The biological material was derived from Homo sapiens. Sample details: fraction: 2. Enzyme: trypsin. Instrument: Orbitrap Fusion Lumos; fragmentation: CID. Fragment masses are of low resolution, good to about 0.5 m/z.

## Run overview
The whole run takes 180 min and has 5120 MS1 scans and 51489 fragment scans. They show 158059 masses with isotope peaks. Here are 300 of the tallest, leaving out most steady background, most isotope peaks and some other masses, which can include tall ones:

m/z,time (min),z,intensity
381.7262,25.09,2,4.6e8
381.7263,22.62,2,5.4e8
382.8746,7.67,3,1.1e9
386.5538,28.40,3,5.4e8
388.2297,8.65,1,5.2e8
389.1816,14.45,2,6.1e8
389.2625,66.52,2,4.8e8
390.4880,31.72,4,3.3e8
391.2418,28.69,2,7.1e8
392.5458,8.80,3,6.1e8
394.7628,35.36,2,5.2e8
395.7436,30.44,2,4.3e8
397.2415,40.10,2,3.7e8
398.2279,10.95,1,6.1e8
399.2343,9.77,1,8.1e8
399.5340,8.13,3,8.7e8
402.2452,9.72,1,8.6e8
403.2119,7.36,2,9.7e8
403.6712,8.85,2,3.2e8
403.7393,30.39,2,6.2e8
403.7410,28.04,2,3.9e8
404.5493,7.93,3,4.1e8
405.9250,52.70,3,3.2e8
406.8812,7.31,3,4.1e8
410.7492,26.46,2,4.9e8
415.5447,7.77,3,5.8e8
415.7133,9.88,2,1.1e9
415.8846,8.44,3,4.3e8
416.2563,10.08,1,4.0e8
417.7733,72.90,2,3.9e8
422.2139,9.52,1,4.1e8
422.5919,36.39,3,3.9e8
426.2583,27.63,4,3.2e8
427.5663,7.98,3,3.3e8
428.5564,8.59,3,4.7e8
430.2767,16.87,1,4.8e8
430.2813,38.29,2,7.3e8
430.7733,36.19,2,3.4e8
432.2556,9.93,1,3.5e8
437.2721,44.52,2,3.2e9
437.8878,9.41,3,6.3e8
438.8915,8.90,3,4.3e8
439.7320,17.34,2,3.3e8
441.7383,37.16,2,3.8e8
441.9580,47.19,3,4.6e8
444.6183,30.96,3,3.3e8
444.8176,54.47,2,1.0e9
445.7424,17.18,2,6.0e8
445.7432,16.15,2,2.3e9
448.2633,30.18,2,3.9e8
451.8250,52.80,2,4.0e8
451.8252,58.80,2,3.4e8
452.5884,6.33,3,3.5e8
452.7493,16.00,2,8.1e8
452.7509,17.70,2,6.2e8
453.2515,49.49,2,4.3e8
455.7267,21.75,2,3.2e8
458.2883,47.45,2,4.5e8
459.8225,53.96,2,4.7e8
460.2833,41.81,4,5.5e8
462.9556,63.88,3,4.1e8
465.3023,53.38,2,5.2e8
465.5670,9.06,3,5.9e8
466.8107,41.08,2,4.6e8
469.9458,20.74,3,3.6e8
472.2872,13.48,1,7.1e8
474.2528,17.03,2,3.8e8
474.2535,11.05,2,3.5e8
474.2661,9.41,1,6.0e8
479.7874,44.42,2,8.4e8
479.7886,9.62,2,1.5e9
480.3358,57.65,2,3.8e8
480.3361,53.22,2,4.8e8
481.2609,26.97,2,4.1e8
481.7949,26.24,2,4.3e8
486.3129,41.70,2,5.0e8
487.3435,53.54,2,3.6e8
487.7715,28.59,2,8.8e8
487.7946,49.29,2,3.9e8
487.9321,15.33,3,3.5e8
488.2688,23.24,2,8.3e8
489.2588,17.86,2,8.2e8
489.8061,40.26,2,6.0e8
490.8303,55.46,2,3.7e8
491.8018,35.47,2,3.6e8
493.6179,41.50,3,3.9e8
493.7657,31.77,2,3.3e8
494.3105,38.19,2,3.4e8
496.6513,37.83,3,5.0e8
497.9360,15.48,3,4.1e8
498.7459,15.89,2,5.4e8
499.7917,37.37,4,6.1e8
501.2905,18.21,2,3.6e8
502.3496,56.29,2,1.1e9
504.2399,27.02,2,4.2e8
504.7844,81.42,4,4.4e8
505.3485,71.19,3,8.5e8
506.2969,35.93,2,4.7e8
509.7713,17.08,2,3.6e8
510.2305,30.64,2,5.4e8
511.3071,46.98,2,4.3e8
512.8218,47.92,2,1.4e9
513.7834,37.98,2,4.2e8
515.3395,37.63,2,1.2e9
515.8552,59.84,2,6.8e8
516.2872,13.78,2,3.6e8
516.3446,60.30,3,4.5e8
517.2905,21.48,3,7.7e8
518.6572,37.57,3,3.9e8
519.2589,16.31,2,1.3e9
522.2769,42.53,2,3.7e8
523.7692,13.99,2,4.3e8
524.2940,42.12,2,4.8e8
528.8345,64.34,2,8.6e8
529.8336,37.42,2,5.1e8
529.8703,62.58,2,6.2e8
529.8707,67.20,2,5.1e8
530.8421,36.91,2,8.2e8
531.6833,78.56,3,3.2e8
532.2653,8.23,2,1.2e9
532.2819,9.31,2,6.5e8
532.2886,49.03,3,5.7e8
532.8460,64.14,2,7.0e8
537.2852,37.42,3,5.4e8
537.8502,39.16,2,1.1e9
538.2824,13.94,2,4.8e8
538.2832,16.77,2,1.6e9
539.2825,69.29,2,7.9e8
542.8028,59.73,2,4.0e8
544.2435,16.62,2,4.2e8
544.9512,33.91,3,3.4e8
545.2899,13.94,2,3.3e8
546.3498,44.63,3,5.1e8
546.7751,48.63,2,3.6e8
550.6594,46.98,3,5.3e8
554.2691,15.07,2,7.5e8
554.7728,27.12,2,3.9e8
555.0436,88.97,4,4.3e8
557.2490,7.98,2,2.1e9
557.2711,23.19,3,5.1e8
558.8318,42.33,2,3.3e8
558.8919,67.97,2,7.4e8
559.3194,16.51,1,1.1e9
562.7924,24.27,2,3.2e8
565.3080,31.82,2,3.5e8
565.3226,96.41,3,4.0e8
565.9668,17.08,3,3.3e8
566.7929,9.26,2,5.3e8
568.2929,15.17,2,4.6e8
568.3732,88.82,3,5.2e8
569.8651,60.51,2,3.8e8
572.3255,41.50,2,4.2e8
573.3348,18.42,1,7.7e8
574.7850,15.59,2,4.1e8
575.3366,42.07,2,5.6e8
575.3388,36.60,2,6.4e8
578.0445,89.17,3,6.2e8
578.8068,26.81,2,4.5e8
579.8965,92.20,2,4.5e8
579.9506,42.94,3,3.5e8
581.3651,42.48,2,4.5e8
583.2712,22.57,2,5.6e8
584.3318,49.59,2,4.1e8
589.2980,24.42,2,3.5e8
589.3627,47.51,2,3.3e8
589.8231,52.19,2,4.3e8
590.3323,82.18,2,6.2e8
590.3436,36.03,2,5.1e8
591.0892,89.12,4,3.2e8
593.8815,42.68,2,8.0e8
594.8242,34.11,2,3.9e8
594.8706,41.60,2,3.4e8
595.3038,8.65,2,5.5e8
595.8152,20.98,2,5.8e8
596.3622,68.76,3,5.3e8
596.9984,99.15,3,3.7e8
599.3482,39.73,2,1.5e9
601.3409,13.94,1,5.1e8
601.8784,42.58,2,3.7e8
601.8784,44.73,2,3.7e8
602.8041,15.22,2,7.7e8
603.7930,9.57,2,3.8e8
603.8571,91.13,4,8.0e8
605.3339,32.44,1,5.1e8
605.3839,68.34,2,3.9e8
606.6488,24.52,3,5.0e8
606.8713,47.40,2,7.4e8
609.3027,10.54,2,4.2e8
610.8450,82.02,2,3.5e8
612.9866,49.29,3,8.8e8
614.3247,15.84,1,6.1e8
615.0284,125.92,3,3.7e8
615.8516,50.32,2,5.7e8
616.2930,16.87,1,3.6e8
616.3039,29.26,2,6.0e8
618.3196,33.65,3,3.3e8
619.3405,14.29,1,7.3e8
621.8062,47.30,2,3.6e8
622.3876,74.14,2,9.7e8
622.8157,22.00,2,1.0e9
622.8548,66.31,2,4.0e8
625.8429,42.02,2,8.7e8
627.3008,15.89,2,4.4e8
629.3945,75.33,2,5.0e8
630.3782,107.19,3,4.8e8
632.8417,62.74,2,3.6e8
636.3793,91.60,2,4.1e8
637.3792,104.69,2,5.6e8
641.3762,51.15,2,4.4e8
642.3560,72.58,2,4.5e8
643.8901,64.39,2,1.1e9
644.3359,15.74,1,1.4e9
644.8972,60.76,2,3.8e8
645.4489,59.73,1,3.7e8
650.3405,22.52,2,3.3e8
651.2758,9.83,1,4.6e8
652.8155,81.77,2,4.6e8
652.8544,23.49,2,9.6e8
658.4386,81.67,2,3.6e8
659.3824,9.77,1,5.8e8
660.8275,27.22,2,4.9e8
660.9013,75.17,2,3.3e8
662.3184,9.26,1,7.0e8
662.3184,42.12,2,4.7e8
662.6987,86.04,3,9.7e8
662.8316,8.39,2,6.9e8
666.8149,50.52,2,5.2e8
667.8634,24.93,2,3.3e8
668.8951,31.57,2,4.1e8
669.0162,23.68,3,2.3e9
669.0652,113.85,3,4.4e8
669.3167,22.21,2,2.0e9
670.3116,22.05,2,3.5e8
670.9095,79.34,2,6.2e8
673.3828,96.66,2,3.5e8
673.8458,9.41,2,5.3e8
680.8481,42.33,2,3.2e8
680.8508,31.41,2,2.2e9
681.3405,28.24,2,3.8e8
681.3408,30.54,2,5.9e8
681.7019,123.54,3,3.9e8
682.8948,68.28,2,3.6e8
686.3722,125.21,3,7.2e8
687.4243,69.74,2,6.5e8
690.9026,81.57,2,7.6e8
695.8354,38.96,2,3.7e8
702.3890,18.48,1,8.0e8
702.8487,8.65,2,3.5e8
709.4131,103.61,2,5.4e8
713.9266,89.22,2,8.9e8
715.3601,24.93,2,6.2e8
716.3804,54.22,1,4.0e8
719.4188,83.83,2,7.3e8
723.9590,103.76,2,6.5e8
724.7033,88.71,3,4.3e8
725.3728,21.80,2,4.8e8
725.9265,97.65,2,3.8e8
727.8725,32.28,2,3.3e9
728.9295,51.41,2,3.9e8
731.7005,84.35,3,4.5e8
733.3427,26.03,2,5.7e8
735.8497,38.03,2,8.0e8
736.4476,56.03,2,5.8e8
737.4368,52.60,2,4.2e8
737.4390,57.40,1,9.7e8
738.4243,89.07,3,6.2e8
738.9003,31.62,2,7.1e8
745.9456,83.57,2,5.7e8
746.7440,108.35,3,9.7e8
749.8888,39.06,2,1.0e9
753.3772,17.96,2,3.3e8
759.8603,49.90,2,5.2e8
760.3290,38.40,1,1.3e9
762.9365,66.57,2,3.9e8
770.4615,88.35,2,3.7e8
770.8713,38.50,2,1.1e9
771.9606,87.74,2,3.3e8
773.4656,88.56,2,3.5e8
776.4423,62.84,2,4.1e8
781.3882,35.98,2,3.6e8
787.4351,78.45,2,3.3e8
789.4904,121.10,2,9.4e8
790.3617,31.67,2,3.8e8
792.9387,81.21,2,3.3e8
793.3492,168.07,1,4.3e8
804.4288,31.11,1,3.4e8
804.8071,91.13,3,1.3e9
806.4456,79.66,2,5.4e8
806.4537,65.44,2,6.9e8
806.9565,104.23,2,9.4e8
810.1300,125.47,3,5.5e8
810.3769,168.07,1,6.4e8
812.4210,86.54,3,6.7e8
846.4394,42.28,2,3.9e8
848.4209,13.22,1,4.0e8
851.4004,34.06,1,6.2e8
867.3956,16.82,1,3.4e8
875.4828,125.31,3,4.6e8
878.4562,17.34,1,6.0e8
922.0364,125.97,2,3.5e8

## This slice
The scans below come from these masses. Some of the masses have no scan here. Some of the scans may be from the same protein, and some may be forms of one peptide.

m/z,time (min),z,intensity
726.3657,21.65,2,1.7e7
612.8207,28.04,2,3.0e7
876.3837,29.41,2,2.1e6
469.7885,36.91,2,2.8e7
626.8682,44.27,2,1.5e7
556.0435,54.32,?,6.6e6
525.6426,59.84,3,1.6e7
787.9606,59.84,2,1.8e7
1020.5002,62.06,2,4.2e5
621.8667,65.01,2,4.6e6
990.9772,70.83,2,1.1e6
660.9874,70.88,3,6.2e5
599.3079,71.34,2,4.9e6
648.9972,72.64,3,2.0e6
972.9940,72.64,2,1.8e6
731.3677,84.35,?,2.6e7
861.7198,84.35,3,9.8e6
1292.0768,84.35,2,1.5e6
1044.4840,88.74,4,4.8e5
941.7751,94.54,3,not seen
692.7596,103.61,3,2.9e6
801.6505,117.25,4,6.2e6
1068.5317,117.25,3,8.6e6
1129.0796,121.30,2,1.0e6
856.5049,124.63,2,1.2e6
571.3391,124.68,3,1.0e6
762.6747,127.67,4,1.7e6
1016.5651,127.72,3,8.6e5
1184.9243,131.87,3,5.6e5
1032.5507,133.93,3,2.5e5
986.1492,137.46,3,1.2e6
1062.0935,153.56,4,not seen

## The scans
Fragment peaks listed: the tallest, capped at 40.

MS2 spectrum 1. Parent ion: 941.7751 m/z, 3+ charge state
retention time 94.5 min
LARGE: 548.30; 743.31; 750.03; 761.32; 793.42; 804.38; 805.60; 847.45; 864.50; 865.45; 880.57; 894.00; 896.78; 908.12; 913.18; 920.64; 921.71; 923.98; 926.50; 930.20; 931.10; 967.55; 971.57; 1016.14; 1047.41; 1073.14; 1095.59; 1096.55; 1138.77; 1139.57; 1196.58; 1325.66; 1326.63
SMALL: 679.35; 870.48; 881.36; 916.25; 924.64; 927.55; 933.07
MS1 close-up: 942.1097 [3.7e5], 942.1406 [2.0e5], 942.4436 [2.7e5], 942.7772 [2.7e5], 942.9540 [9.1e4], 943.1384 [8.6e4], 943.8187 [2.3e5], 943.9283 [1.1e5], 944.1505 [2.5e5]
Plausible peptides: {"(tmt)-QIGEFYGATEC(cam)NC(cam)SIANMDGK(tmt)": 0.90}
Annotated peaks:
  548.30 y3
  679.35 y4
  743.31 b11^2
  750.03 y11^2
  793.42 y5
  804.38 b5
  847.45 y6-17
  864.50 y6
  865.45 y6 iso1
  880.57 b13^2
  923.98 b14^2
  967.55 b6
  971.57 b15-18^2
  1016.14 b16^2
  1073.14 b17^2
  1095.59 b8
  1096.55 b8 iso1
  1138.77 b18^2
  1196.58 b9
  1325.66 b10
  1326.63 b10 iso1

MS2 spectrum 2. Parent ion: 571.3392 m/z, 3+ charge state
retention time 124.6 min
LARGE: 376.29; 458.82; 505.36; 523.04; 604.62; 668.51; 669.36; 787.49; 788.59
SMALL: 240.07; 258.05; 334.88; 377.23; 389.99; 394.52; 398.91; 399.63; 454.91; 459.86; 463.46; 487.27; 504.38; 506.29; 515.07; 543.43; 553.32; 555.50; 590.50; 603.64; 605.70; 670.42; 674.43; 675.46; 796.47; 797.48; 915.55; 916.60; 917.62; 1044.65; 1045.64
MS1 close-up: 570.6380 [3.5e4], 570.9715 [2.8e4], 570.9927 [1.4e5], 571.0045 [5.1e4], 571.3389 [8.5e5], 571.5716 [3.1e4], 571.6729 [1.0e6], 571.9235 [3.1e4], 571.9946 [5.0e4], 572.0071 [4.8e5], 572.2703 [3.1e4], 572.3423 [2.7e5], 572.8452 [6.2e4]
Plausible peptides: {"(tmt)-LIFAIEQYEK(tmt)": 0.99}
Annotated peaks:
  334.88 y3^2
  376.29 y1
  394.52 b5^2
  398.91 y4^2
  458.82 b6^2
  463.46 y5^2
  487.27 y2-18
  505.36 y2
  506.29 y2 iso1
  523.04 b7^2
  555.50 y7^2
  604.62 b8^2
  668.51 y3
  674.43 b4
  675.46 b4 iso1
  787.49 b5
  788.59 b5 iso1
  796.47 y4
  797.48 y4 iso1
  916.60 b6
  917.62 b6 iso1
  1044.65 b7
  1045.64 b7 iso1

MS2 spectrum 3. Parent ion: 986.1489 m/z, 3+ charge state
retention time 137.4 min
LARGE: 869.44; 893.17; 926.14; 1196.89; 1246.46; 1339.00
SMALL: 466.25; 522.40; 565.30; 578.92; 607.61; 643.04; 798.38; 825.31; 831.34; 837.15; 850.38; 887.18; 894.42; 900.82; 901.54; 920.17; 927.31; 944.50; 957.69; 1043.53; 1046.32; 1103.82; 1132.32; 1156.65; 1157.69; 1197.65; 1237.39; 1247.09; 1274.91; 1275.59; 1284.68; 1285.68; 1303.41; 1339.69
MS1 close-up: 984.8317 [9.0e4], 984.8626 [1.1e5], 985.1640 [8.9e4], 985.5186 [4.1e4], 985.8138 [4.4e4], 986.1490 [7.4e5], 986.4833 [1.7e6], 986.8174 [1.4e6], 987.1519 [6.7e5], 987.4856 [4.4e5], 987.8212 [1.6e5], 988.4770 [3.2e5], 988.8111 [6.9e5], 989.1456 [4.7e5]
Plausible peptides: {"(tmt)-DGWQDIVIGAPQYFDRDGEVGGAVY": 0.99}
Annotated peaks:
  466.25 y5
  565.30 y6
  831.34 b5
  944.50 b6
  957.69 y18^2
  1043.53 b7
  1046.32 b16^2
  1103.82 b17^2
  1132.32 b18^2
  1156.65 b8
  1157.69 b8 iso1
  1196.89 b19^2
  1246.46 b20^2
  1274.91 b21^2
  1303.41 b22^2
  1339.00 b23^2

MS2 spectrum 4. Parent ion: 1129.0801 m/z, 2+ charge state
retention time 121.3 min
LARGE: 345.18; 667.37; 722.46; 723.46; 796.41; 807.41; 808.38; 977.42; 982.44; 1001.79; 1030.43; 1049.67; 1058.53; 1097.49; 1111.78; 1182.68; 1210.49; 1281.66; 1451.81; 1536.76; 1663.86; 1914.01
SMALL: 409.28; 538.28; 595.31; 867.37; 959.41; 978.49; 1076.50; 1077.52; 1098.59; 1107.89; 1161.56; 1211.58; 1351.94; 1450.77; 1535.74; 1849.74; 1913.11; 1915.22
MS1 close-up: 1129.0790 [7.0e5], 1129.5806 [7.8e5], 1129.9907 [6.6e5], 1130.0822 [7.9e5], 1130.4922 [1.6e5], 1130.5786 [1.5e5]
Plausible peptides: {"(tmt)-N(deam)SYPDVAVGSLSDSVTIFR": 0.85, "none of these": 0.15}
Annotated peaks:
  345.18 b1
  595.31 b3
  667.37 y13-18^2
  722.46 y6
  723.46 y6 iso1
  807.41 b5
  808.38 b5 iso1
  959.41 b7-18
  977.42 b7
  978.49 b7 iso1
  1058.53 b8-18
  1076.50 b8
  1077.52 b8 iso1
  1450.77 y14
  1535.74 b13
  1913.11 y18

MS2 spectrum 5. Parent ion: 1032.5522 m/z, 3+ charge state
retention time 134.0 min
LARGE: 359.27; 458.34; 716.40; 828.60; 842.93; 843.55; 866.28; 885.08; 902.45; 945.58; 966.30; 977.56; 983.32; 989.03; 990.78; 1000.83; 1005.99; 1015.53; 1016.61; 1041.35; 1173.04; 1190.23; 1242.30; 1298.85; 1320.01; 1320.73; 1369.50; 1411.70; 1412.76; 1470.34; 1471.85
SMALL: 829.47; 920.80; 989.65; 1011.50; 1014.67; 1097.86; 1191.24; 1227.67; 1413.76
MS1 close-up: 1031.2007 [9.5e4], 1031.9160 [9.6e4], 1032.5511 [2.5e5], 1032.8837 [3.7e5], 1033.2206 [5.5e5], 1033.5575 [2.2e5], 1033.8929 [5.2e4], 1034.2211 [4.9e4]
Plausible peptides: {"(tmt)-EVPYFNYNAK(tmt)PALDIWPYPSPR": 0.99}
Annotated peaks:
  359.27 y3 or b1
  458.34 b2
  716.40 y6
  842.93 b10^2
  885.08 y13^2
  902.45 y7
  920.80 y14^2
  977.56 y15^2
  983.32 b13^2
  1015.53 y8
  1016.61 y8 iso1
  1041.35 b14^2
  1097.86 b15^2
  1320.01 y20^2
  1320.73 b18^2
  1369.50 y21^2 or b19^2
  1411.70 y12

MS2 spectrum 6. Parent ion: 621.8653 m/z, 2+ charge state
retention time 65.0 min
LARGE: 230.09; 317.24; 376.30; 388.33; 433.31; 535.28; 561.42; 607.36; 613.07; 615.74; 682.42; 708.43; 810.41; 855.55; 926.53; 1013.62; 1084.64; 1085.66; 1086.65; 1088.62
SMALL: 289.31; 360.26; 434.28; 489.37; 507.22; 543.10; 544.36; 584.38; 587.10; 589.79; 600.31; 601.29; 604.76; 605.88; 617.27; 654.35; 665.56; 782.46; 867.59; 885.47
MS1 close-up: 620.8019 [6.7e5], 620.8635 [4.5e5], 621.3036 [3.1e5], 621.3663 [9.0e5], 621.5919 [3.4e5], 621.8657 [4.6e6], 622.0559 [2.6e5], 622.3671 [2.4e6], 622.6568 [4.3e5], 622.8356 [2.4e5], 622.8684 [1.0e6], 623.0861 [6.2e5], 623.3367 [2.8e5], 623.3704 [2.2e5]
Plausible peptides: none found

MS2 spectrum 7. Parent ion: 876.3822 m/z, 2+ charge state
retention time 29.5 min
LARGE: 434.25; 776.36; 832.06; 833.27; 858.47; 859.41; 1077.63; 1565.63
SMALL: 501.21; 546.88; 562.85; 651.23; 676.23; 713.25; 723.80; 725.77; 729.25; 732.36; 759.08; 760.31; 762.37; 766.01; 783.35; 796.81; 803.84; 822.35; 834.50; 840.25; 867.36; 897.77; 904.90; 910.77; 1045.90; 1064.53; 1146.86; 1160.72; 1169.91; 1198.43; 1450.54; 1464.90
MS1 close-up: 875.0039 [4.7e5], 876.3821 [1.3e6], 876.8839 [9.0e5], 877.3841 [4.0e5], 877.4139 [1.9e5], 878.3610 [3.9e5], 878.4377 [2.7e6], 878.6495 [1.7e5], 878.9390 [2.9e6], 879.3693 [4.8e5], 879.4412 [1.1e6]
Plausible peptides: {"(tmt)-NTNSNVAM(ox)DEEDPA": 0.90}
Annotated peaks:
  732.36 a5
  822.35 y7
  867.36 precursor-18^2
  1077.63 b8
  1450.54 b11
  1565.63 b12

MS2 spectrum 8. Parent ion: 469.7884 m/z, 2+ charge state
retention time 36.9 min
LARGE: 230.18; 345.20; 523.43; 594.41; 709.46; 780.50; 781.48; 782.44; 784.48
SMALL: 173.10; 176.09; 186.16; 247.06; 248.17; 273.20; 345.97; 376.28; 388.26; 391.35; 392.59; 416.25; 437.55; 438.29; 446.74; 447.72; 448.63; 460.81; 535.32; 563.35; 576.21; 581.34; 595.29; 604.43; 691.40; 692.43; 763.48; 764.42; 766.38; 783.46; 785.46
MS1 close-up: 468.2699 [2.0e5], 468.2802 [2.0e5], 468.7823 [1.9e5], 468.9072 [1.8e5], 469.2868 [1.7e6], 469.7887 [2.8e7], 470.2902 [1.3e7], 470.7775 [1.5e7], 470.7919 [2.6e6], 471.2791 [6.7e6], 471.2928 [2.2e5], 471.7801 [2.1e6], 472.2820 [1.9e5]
Plausible peptides: no peptide assigned

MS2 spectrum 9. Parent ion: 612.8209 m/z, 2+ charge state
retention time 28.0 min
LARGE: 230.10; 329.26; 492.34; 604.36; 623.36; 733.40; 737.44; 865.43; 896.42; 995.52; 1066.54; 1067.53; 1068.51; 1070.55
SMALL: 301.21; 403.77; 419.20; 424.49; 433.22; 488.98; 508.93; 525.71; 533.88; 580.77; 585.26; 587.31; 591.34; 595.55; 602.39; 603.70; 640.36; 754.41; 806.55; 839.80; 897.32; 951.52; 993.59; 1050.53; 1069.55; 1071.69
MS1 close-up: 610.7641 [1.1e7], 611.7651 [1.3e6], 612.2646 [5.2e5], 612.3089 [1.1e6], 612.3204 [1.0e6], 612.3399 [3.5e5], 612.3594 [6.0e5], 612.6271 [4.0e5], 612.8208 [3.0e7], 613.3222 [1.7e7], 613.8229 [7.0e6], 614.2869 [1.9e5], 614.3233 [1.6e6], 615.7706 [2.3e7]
Plausible peptides: {"(tmt)-VYMNQQGR": 0.99}
Annotated peaks:
  301.21 a1
  329.26 b1
  492.34 b2
  585.26 y5-17
  602.39 y5
  603.70 precursor-18^2
  623.36 b3
  733.40 y6
  737.44 b4
  865.43 b5
  896.42 y7
  897.32 y7 iso1
  993.59 b6
  1050.53 b7

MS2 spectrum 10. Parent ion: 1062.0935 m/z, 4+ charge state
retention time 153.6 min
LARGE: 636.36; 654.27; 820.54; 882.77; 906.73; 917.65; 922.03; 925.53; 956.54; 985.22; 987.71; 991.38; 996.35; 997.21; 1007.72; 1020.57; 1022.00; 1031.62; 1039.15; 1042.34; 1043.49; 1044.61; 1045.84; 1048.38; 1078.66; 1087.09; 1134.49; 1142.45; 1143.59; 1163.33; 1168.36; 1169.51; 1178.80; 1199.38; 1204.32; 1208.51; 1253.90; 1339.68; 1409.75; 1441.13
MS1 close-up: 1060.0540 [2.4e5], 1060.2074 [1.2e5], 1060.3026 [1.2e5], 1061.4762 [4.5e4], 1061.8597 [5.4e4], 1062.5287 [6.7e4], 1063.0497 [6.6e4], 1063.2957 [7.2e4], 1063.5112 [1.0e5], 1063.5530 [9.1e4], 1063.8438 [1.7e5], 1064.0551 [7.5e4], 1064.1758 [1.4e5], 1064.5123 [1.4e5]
Plausible peptides: unassigned

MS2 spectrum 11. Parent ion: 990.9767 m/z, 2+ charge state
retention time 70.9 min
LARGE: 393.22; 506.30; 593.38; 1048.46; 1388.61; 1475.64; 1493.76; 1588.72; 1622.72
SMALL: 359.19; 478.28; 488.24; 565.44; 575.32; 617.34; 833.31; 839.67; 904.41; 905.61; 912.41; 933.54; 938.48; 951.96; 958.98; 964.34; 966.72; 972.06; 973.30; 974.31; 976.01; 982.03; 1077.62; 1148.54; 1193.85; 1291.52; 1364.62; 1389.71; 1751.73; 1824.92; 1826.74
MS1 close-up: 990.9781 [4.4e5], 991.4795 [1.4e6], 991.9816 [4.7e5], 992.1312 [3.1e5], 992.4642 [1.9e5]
Plausible peptides: {"(tmt)-YLSPGWGSASEEEPSR": 0.99}
Annotated peaks:
  359.19 y3
  393.22 b1
  478.28 a2
  488.24 y4
  506.30 b2
  565.44 a3
  575.32 b3-18
  593.38 b3
  617.34 y5
  833.31 y7
  904.41 y8
  905.61 a6
  933.54 b6
  982.03 precursor-18^2
  1048.46 y10
  1077.62 b8
  1148.54 b9
  1291.52 y12
  1364.62 b11
  1388.61 y13
  1389.71 y13 iso1
  1475.64 y14
  1493.76 b12
  1588.72 y15
  1622.72 b13

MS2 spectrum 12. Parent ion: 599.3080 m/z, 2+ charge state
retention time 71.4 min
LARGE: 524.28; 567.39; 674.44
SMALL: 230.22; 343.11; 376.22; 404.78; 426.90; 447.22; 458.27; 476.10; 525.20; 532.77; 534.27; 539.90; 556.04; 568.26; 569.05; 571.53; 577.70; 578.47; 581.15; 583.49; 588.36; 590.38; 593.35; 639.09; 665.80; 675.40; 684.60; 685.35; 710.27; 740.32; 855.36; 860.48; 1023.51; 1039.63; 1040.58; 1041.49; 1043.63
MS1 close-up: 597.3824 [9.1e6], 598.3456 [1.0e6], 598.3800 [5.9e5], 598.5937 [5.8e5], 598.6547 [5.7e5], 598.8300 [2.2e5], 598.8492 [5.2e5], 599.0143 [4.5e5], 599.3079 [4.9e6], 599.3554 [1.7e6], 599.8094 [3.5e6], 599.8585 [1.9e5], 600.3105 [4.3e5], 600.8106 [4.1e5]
Plausible peptides: {"(tmt)-IDTDWYR": 0.99}
Annotated peaks:
  343.11 b1
  458.27 b2
  524.28 y3
  525.20 y3 iso1
  590.38 precursor-18^2
  674.44 b4
  675.40 b4 iso1
  740.32 y5
  855.36 y6
  860.48 b5
  1023.51 b6

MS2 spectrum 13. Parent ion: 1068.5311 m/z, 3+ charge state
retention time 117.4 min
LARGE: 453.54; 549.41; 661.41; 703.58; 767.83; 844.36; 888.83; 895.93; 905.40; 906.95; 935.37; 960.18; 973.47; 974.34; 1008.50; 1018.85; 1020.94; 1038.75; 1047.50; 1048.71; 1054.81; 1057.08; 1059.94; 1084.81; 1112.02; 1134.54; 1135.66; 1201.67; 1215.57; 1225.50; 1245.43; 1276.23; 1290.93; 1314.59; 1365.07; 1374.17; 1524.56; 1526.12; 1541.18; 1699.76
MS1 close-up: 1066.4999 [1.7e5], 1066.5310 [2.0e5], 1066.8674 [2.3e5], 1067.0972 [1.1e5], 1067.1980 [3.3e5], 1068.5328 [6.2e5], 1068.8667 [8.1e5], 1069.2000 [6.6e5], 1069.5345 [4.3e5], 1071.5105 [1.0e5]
Plausible peptides: {"(tmt)-DIQEEELEVLLEEEAAGGDEDREK(tmt)": 0.99}
Annotated peaks:
  661.41 y3
  767.83 y12^2
  844.36 b5
  888.83 y14^2
  905.40 y5
  973.47 b6
  974.34 b6 iso1
  1059.94 y17^2
  1134.54 y8
  1135.66 y8 iso1
  1215.57 b8
  1245.43 y20^2
  1314.59 b9

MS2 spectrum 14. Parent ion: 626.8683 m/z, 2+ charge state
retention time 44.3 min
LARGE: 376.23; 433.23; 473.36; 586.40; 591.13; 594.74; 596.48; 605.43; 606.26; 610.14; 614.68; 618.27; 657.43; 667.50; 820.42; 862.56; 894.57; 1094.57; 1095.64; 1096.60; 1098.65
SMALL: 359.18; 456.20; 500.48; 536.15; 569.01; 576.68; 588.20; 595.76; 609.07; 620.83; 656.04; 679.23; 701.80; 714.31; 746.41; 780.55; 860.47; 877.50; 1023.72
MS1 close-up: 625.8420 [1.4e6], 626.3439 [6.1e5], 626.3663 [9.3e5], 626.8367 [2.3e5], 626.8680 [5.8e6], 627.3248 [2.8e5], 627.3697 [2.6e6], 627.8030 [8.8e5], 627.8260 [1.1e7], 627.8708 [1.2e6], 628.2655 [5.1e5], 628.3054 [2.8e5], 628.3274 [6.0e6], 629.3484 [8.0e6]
Plausible peptides: {"(tmt)-ENLAYGK(tmt)": 0.99}
Annotated peaks:
  359.18 b1
  376.23 y1
  433.23 y2
  456.20 b2-17
  473.36 b2
  586.40 b3
  596.48 y3
  618.27 precursor-18^2
  657.43 b4
  667.50 y4
  780.55 y5
  820.42 b5
  860.47 b6-17
  877.50 b6
  894.57 y6

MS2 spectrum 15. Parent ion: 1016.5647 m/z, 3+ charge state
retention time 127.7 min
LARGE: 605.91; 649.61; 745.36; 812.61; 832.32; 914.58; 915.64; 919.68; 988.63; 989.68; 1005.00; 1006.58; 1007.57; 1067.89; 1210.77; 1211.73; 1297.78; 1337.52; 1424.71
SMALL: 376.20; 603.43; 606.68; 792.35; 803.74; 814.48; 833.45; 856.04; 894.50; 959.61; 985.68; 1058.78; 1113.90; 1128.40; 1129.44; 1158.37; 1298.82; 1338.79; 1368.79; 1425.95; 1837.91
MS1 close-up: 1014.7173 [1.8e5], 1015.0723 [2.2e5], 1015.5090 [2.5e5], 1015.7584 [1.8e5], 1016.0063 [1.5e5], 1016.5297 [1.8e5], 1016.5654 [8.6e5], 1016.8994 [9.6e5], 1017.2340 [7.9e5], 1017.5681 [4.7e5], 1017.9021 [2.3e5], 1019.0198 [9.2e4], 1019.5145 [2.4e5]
Plausible peptides: {"(tmt)-SFTQVTLPSFSPSAASPQAPTLQVK(tmt)": 0.99}
Annotated peaks:
  376.20 y1
  603.43 y3
  605.91 y9^2
  649.61 y10^2
  792.35 b5
  812.61 y14^2
  856.04 y15^2
  914.58 y6
  915.64 y6 iso1
  919.68 b16^2
  985.68 y7
  988.63 b7-18
  1006.58 b7
  1007.57 b7 iso1
  1058.78 b19-18^2
  1067.89 b19^2
  1128.40 y20^2
  1210.77 y9
  1211.73 y9 iso1
  1297.78 y10
  1298.82 y10 iso1
  1337.52 b10
  1368.79 y11
  1424.71 b11
  1837.91 b16

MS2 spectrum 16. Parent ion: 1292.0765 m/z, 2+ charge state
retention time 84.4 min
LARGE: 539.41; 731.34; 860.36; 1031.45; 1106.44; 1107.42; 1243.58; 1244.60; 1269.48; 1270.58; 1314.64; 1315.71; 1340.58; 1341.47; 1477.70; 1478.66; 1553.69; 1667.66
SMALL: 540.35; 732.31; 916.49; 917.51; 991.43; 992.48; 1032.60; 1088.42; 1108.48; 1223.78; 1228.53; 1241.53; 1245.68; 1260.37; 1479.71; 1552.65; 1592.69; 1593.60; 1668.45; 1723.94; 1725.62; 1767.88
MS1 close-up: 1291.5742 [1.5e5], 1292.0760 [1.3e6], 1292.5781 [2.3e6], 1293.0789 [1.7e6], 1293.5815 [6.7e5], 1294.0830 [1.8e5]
Plausible peptides: {"(tmt)-DQEEEMDYAPDDVYDYK(tmt)": 0.99}
Annotated peaks:
  539.41 y2
  540.35 y2 iso1
  731.34 b4
  732.31 b4 iso1
  860.36 b5
  916.49 y5
  991.43 b6
  992.48 b6 iso1
  1031.45 y6
  1032.60 y6 iso1
  1088.42 b7-18
  1106.44 b7
  1107.42 b7 iso1
  1241.53 a8
  1243.58 y8
  1269.48 b8
  1270.58 b8 iso1
  1314.64 y9
  1340.58 b9
  1477.70 y10
  1552.65 b11
  1592.69 y11
  1593.60 y11 iso1
  1667.66 b12
  1723.94 y12

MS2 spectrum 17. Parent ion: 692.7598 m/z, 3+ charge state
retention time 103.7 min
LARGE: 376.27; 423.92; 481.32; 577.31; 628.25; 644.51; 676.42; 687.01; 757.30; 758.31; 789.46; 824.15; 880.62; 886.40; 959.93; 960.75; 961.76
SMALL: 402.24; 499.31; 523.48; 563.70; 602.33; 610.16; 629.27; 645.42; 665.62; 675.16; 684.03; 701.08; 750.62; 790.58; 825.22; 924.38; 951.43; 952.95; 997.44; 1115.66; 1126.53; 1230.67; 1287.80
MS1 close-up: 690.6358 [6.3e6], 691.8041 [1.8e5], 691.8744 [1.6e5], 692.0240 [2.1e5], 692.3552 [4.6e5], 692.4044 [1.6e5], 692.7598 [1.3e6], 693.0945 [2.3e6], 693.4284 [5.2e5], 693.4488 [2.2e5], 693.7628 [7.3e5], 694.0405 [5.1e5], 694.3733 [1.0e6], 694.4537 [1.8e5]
Plausible peptides: {"(tmt)-SIFVLPNDDLK(tmt)K(tmt)": 0.99}
Annotated peaks:
  376.27 y1
  402.24 a2
  423.92 y3^2
  481.32 y4^2
  577.31 b3
  644.51 y7^2
  676.42 b4
  687.01 precursor-18^3
  701.08 y8^2
  750.62 y9^2
  789.46 b5
  790.58 b5 iso1
  824.15 y10^2
  880.62 y11^2
  1115.66 b8
  1230.67 b9
  1287.80 y7

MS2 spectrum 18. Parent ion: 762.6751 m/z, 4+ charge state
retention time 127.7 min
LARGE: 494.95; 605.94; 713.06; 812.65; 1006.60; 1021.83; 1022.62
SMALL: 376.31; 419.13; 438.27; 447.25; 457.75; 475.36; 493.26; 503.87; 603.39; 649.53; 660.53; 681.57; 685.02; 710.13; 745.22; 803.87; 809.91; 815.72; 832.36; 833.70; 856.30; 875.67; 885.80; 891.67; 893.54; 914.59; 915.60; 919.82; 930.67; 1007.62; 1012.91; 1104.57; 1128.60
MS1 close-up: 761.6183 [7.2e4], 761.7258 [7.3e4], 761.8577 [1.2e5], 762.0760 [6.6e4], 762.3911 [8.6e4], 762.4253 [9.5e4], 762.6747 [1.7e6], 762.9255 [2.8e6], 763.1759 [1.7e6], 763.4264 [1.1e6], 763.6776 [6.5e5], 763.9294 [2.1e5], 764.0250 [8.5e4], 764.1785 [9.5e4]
Same neutral mass as scan 15, at another charge and at about the same time. The peaks in common include that scan's y1, y3, y6, y9^2, y10^2, y14^2, y15^2 and y20^2.
Plausible peptides: {"(tmt)-SFTQVTLPSFSPSAASPQAPTLQVK(tmt)": 0.99}
Annotated peaks:
  376.31 y1
  457.75 y6^2
  475.36 y2
  493.26 y7^2
  503.87 b7^2
  603.39 y3
  605.94 y9^2
  649.53 y10^2
  685.02 y11^2
  713.06 b11^2
  812.65 y14^2
  856.30 y15^2
  893.54 b6
  914.59 y6
  915.60 y6 iso1
  1006.60 b7
  1007.62 b7 iso1
  1021.83 y18^2
  1128.60 y20^2

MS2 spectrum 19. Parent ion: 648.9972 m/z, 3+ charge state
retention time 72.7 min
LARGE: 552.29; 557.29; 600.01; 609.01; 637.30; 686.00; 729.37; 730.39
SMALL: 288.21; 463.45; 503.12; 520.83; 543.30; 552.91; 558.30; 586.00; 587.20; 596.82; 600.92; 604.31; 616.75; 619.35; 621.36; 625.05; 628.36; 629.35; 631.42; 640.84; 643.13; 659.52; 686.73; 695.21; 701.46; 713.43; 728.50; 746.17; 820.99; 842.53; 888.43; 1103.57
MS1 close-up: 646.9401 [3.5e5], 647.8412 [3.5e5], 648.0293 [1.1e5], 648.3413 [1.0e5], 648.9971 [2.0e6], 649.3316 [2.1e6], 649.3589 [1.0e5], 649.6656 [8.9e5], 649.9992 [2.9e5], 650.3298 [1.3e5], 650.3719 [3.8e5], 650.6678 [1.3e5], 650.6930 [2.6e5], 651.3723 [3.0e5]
Plausible peptides: {"(tmt)-LC(cam)PQC(cam)NTITAPGDLR": 0.99}
Annotated peaks:
  288.21 y2
  463.45 y9-18^2
  543.30 b7-18^2
  552.29 b7^2
  557.29 y5
  558.30 y5 iso1
  600.01 b8-18^2
  609.01 b8^2
  628.36 y6
  629.35 y6 iso1
  643.13 precursor-18^3
  659.52 b9^2
  686.00 b10-18^2
  695.21 b10^2
  728.50 b4
  729.37 y7
  730.39 y7 iso1
  842.53 y8
  888.43 b5
  1103.57 b7

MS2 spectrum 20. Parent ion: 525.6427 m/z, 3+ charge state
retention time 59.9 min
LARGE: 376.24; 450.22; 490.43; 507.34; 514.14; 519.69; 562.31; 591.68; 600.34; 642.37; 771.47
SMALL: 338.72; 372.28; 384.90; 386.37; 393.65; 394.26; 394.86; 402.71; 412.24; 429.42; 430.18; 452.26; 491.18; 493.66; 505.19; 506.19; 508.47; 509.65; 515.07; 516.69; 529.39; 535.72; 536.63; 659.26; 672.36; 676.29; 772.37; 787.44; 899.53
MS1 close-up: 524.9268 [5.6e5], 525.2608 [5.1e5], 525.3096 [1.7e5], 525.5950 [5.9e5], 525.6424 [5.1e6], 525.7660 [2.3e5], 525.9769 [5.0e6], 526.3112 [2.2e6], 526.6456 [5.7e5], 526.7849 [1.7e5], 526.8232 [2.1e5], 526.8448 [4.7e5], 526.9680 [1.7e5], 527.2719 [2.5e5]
Plausible peptides: {"(tmt)-VTVLEQNGEK(tmt)": 0.99}
Annotated peaks:
  338.72 y4^2
  376.24 y1
  386.37 b5^2
  402.71 y5^2
  412.24 b2-18
  430.18 b2
  450.22 b6^2
  505.19 y2
  506.19 y2 iso1
  507.34 b7^2
  519.69 precursor-18^3
  529.39 b3
  535.72 b8^2
  562.31 y3
  600.34 b9^2
  642.37 b4
  676.29 y4
  771.47 b5
  772.37 b5 iso1
  899.53 b6

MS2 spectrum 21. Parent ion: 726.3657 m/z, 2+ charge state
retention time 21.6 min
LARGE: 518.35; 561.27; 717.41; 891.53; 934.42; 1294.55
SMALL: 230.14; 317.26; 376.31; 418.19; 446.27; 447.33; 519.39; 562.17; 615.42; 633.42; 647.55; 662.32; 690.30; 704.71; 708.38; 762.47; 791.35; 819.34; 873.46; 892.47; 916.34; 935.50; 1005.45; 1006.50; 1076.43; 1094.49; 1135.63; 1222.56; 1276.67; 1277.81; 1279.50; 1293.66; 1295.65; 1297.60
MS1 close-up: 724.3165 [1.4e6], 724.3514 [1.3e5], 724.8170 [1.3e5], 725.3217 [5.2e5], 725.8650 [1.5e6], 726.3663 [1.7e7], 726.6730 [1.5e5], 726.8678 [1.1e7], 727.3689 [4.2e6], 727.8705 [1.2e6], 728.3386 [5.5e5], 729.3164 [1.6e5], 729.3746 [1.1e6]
Plausible peptides: {"(tmt)-SEDEEDAAK(tmt)": 0.99}
Annotated peaks:
  317.26 b1
  376.31 y1
  418.19 a2
  446.27 b2
  447.33 y2
  518.35 y3
  519.39 y3 iso1
  561.27 b3
  562.17 b3 iso1
  615.42 y4-18
  633.42 y4
  662.32 a4
  690.30 b4
  717.41 precursor-18^2
  762.47 y5
  791.35 a5
  819.34 b5
  873.46 y6-18
  891.53 y6
  892.47 y6 iso1
  916.34 b6-18
  934.42 b6
  935.50 b6 iso1
  1005.45 b7
  1006.50 y7
  1076.43 b8
  1135.63 y8

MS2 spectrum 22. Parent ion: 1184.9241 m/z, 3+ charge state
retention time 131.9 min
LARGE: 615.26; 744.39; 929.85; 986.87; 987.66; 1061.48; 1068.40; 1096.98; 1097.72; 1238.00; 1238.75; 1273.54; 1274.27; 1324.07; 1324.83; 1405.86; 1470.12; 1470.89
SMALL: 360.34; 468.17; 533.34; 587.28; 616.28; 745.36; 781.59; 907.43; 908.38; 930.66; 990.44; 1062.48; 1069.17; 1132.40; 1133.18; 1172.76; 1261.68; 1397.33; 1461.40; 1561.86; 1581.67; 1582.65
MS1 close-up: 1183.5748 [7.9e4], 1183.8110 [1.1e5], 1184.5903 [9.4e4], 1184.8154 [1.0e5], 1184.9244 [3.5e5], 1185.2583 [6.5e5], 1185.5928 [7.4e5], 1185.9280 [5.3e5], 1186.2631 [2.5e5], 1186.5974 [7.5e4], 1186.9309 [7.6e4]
Plausible peptides: {"(tmt)-SC(triox)FEYTANPAGYNPSISIVGTLEAEK(tmt)ER": 0.40, "none of these": 0.60}
Annotated peaks:
  468.17 b2
  587.28 a3
  615.26 b3
  616.28 b3 iso1
  744.39 b4
  745.36 b4 iso1
  907.43 b5
  908.38 b5 iso1
  929.85 y15^2
  986.87 y16^2
  990.44 y6 or b6-18
  1061.48 b7-18
  1062.48 b7-18 iso1
  1068.40 y17^2
  1096.98 b18^2 or y18^2
  1132.40 y19^2
  1238.00 y21^2
  1261.68 y9
  1273.54 y22^2 or b9-17
  1324.07 y23^2
  1470.12 y25^2
  1581.67 b12
  1582.65 b12 iso1

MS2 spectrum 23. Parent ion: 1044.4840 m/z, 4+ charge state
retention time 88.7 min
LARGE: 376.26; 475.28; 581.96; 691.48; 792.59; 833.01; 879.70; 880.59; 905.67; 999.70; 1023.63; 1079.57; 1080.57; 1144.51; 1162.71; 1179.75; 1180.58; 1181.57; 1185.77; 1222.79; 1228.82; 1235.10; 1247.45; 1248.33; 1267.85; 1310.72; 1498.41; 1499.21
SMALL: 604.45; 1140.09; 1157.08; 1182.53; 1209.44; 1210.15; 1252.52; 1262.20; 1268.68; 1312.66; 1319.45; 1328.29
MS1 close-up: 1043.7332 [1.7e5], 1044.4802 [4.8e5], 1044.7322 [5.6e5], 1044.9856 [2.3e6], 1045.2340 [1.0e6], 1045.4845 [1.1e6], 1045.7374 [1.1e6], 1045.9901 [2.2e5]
Plausible peptides: {"(tmt)-ESDSTQTTTPSASC(cam)PESNSVNQVEDMEIETSEVK(tmt)": 0.90}
Annotated peaks:
  376.26 y1
  475.28 y2
  604.45 y3
  691.48 y4
  792.59 y5
  1079.57 b8
  1080.57 b8 iso1
  1180.58 b9
  1181.57 b9 iso1
  1247.45 y20^2
  1319.45 b23^2
  1498.41 y25^2

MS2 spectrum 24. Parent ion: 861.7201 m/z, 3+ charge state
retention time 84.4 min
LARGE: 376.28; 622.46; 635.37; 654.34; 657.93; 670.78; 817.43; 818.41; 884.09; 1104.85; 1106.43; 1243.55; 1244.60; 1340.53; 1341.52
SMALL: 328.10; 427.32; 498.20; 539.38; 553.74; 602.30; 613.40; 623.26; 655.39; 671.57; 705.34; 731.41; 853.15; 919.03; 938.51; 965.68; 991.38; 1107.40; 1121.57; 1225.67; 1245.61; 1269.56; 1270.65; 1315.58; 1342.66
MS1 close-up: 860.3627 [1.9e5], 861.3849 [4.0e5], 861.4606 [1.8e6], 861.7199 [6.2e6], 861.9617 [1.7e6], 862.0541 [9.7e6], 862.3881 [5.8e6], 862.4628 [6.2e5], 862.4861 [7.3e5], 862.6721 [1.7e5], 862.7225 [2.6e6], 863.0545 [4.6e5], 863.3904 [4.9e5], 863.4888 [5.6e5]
Same neutral mass as scan 16, in a different charge state and at about the same time. Shared peaks include scan 16's b4, b6, b7, b8, b9, y2 and y8.
Plausible peptides: {"(tmt)-DQEEEMDYAPDDVYDYK(tmt)": 0.99}
Annotated peaks:
  376.28 y1
  539.38 y2
  553.74 b7^2
  602.30 b3
  613.40 y8-18^2
  622.46 y8^2
  635.37 b8^2
  654.34 y3
  655.39 y3 iso1
  657.93 y9^2
  670.78 b9^2
  731.41 b4
  817.43 y4
  818.41 y4 iso1
  884.09 b13^2
  965.68 b14^2
  991.38 b6
  1104.85 b16^2
  1106.43 b7
  1107.40 b7 iso1
  1225.67 y8-18
  1243.55 y8
  1244.60 y8 iso1
  1269.56 b8
  1270.65 b8 iso1
  1340.53 b9
  1341.52 b9 iso1

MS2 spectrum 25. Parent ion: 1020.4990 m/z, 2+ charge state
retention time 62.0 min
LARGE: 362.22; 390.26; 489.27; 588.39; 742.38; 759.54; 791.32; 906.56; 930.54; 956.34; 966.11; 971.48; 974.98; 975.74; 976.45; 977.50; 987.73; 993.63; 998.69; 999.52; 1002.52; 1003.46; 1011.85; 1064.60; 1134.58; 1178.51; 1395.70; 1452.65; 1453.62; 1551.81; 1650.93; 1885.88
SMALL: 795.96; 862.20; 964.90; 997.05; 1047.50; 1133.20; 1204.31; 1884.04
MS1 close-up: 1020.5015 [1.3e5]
Plausible peptides: {"(tmt)-C(cam)VVGGC(cam)NASFASQGGLAR": 0.99}
Annotated peaks:
  362.22 a1
  390.26 b1
  489.27 b2
  588.39 b3
  759.54 y8
  906.56 y9
  976.45 b7
  977.50 b7 iso1
  993.63 y10
  1011.85 precursor-18^2
  1047.50 b8
  1064.60 y11
  1134.58 b9
  1178.51 y12
  1395.70 y14
  1452.65 y15
  1453.62 y15 iso1
  1551.81 y16
  1650.93 y17

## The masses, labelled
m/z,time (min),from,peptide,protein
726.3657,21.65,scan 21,(tmt)-SEDEEDAAK(tmt),RTCA
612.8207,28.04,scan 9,(tmt)-VYMNQQGR,ITGA6
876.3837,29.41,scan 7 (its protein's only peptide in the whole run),(tmt)-NTNSNVAM(ox)DEEDPA,CRCP (rests on one peptide)
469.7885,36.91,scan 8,unknown,-
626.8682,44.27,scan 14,(tmt)-ENLAYGK(tmt),FANCI
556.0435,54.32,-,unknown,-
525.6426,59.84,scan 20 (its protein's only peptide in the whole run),(tmt)-VTVLEQNGEK(tmt),CHMP7 (rests on one peptide)
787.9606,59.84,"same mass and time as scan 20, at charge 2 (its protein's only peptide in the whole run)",(tmt)-VTVLEQNGEK(tmt),CHMP7 (rests on one peptide)
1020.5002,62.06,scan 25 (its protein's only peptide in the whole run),(tmt)-C(cam)VVGGC(cam)NASFASQGGLAR,AEBP2 (rests on one peptide)
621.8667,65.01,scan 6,unknown,-
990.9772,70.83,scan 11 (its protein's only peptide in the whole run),(tmt)-YLSPGWGSASEEEPSR,LARP6 (rests on one peptide)
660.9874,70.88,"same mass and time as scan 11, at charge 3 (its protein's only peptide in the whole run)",(tmt)-YLSPGWGSASEEEPSR,LARP6 (rests on one peptide)
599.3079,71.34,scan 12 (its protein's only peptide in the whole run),(tmt)-IDTDWYR,SH3D19 (rests on one peptide)
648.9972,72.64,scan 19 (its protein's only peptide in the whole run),(tmt)-LC(cam)PQC(cam)NTITAPGDLR,RNF220 (rests on one peptide)
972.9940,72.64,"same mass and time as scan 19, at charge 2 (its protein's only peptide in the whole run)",(tmt)-LC(cam)PQC(cam)NTITAPGDLR,RNF220 (rests on one peptide)
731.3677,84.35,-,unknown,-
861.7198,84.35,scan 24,(tmt)-DQEEEMDYAPDDVYDYK(tmt),PAF1
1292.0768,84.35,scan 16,(tmt)-DQEEEMDYAPDDVYDYK(tmt),PAF1
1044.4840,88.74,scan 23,(tmt)-ESDSTQTTTPSASC(cam)PESNSVNQVEDMEIETSEVK(tmt),BPTF
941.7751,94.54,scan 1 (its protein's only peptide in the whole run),(tmt)-QIGEFYGATEC(cam)NC(cam)SIANMDGK(tmt),SLC27A1 (rests on one peptide)
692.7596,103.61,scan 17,(tmt)-SIFVLPNDDLK(tmt)K(tmt),BPTF
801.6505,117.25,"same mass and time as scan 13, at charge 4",(tmt)-DIQEEELEVLLEEEAAGGDEDREK(tmt),MYO9B
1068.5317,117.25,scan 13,(tmt)-DIQEEELEVLLEEEAAGGDEDREK(tmt),MYO9B
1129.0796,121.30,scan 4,(tmt)-N(deam)SYPDVAVGSLSDSVTIFR,ITGA6
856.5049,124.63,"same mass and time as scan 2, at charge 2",(tmt)-LIFAIEQYEK(tmt),FANCI
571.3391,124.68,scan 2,(tmt)-LIFAIEQYEK(tmt),FANCI
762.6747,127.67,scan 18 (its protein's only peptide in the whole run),(tmt)-SFTQVTLPSFSPSAASPQAPTLQVK(tmt),SREBF2 (rests on one peptide)
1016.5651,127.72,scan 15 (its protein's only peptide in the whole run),(tmt)-SFTQVTLPSFSPSAASPQAPTLQVK(tmt),SREBF2 (rests on one peptide)
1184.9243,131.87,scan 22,(tmt)-SC(triox)FEYTANPAGYNPSISIVGTLEAEK(tmt)ER (only a guess),"ITGA6, if the peptide is right"
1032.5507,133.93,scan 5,(tmt)-EVPYFNYNAK(tmt)PALDIWPYPSPR,BPTF
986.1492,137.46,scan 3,(tmt)-DGWQDIVIGAPQYFDRDGEVGGAVY,ITGA6
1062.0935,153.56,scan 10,unknown,-

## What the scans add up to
- Scans 2 and 14: 2 peptides of Fanconi anemia group I protein (FANCI, Q9NVI1). These scans cover residues 142-148 and 1253-1262 of its 1328 residues.
- Scans 3, 4 and 9: 3 peptides of Integrin alpha-6 (ITGA6, P23229). These scans cover residues 367-399 and 484-502 of its 1130 residues. Scan 22 may belong here too.
- Scans 5, 17 and 23: 3 peptides of Nucleosome-remodeling factor subunit BPTF (BPTF, Q12830). These scans cover residues 1635-1668, 1845-1856 and 1865-1886 of its 3046 residues.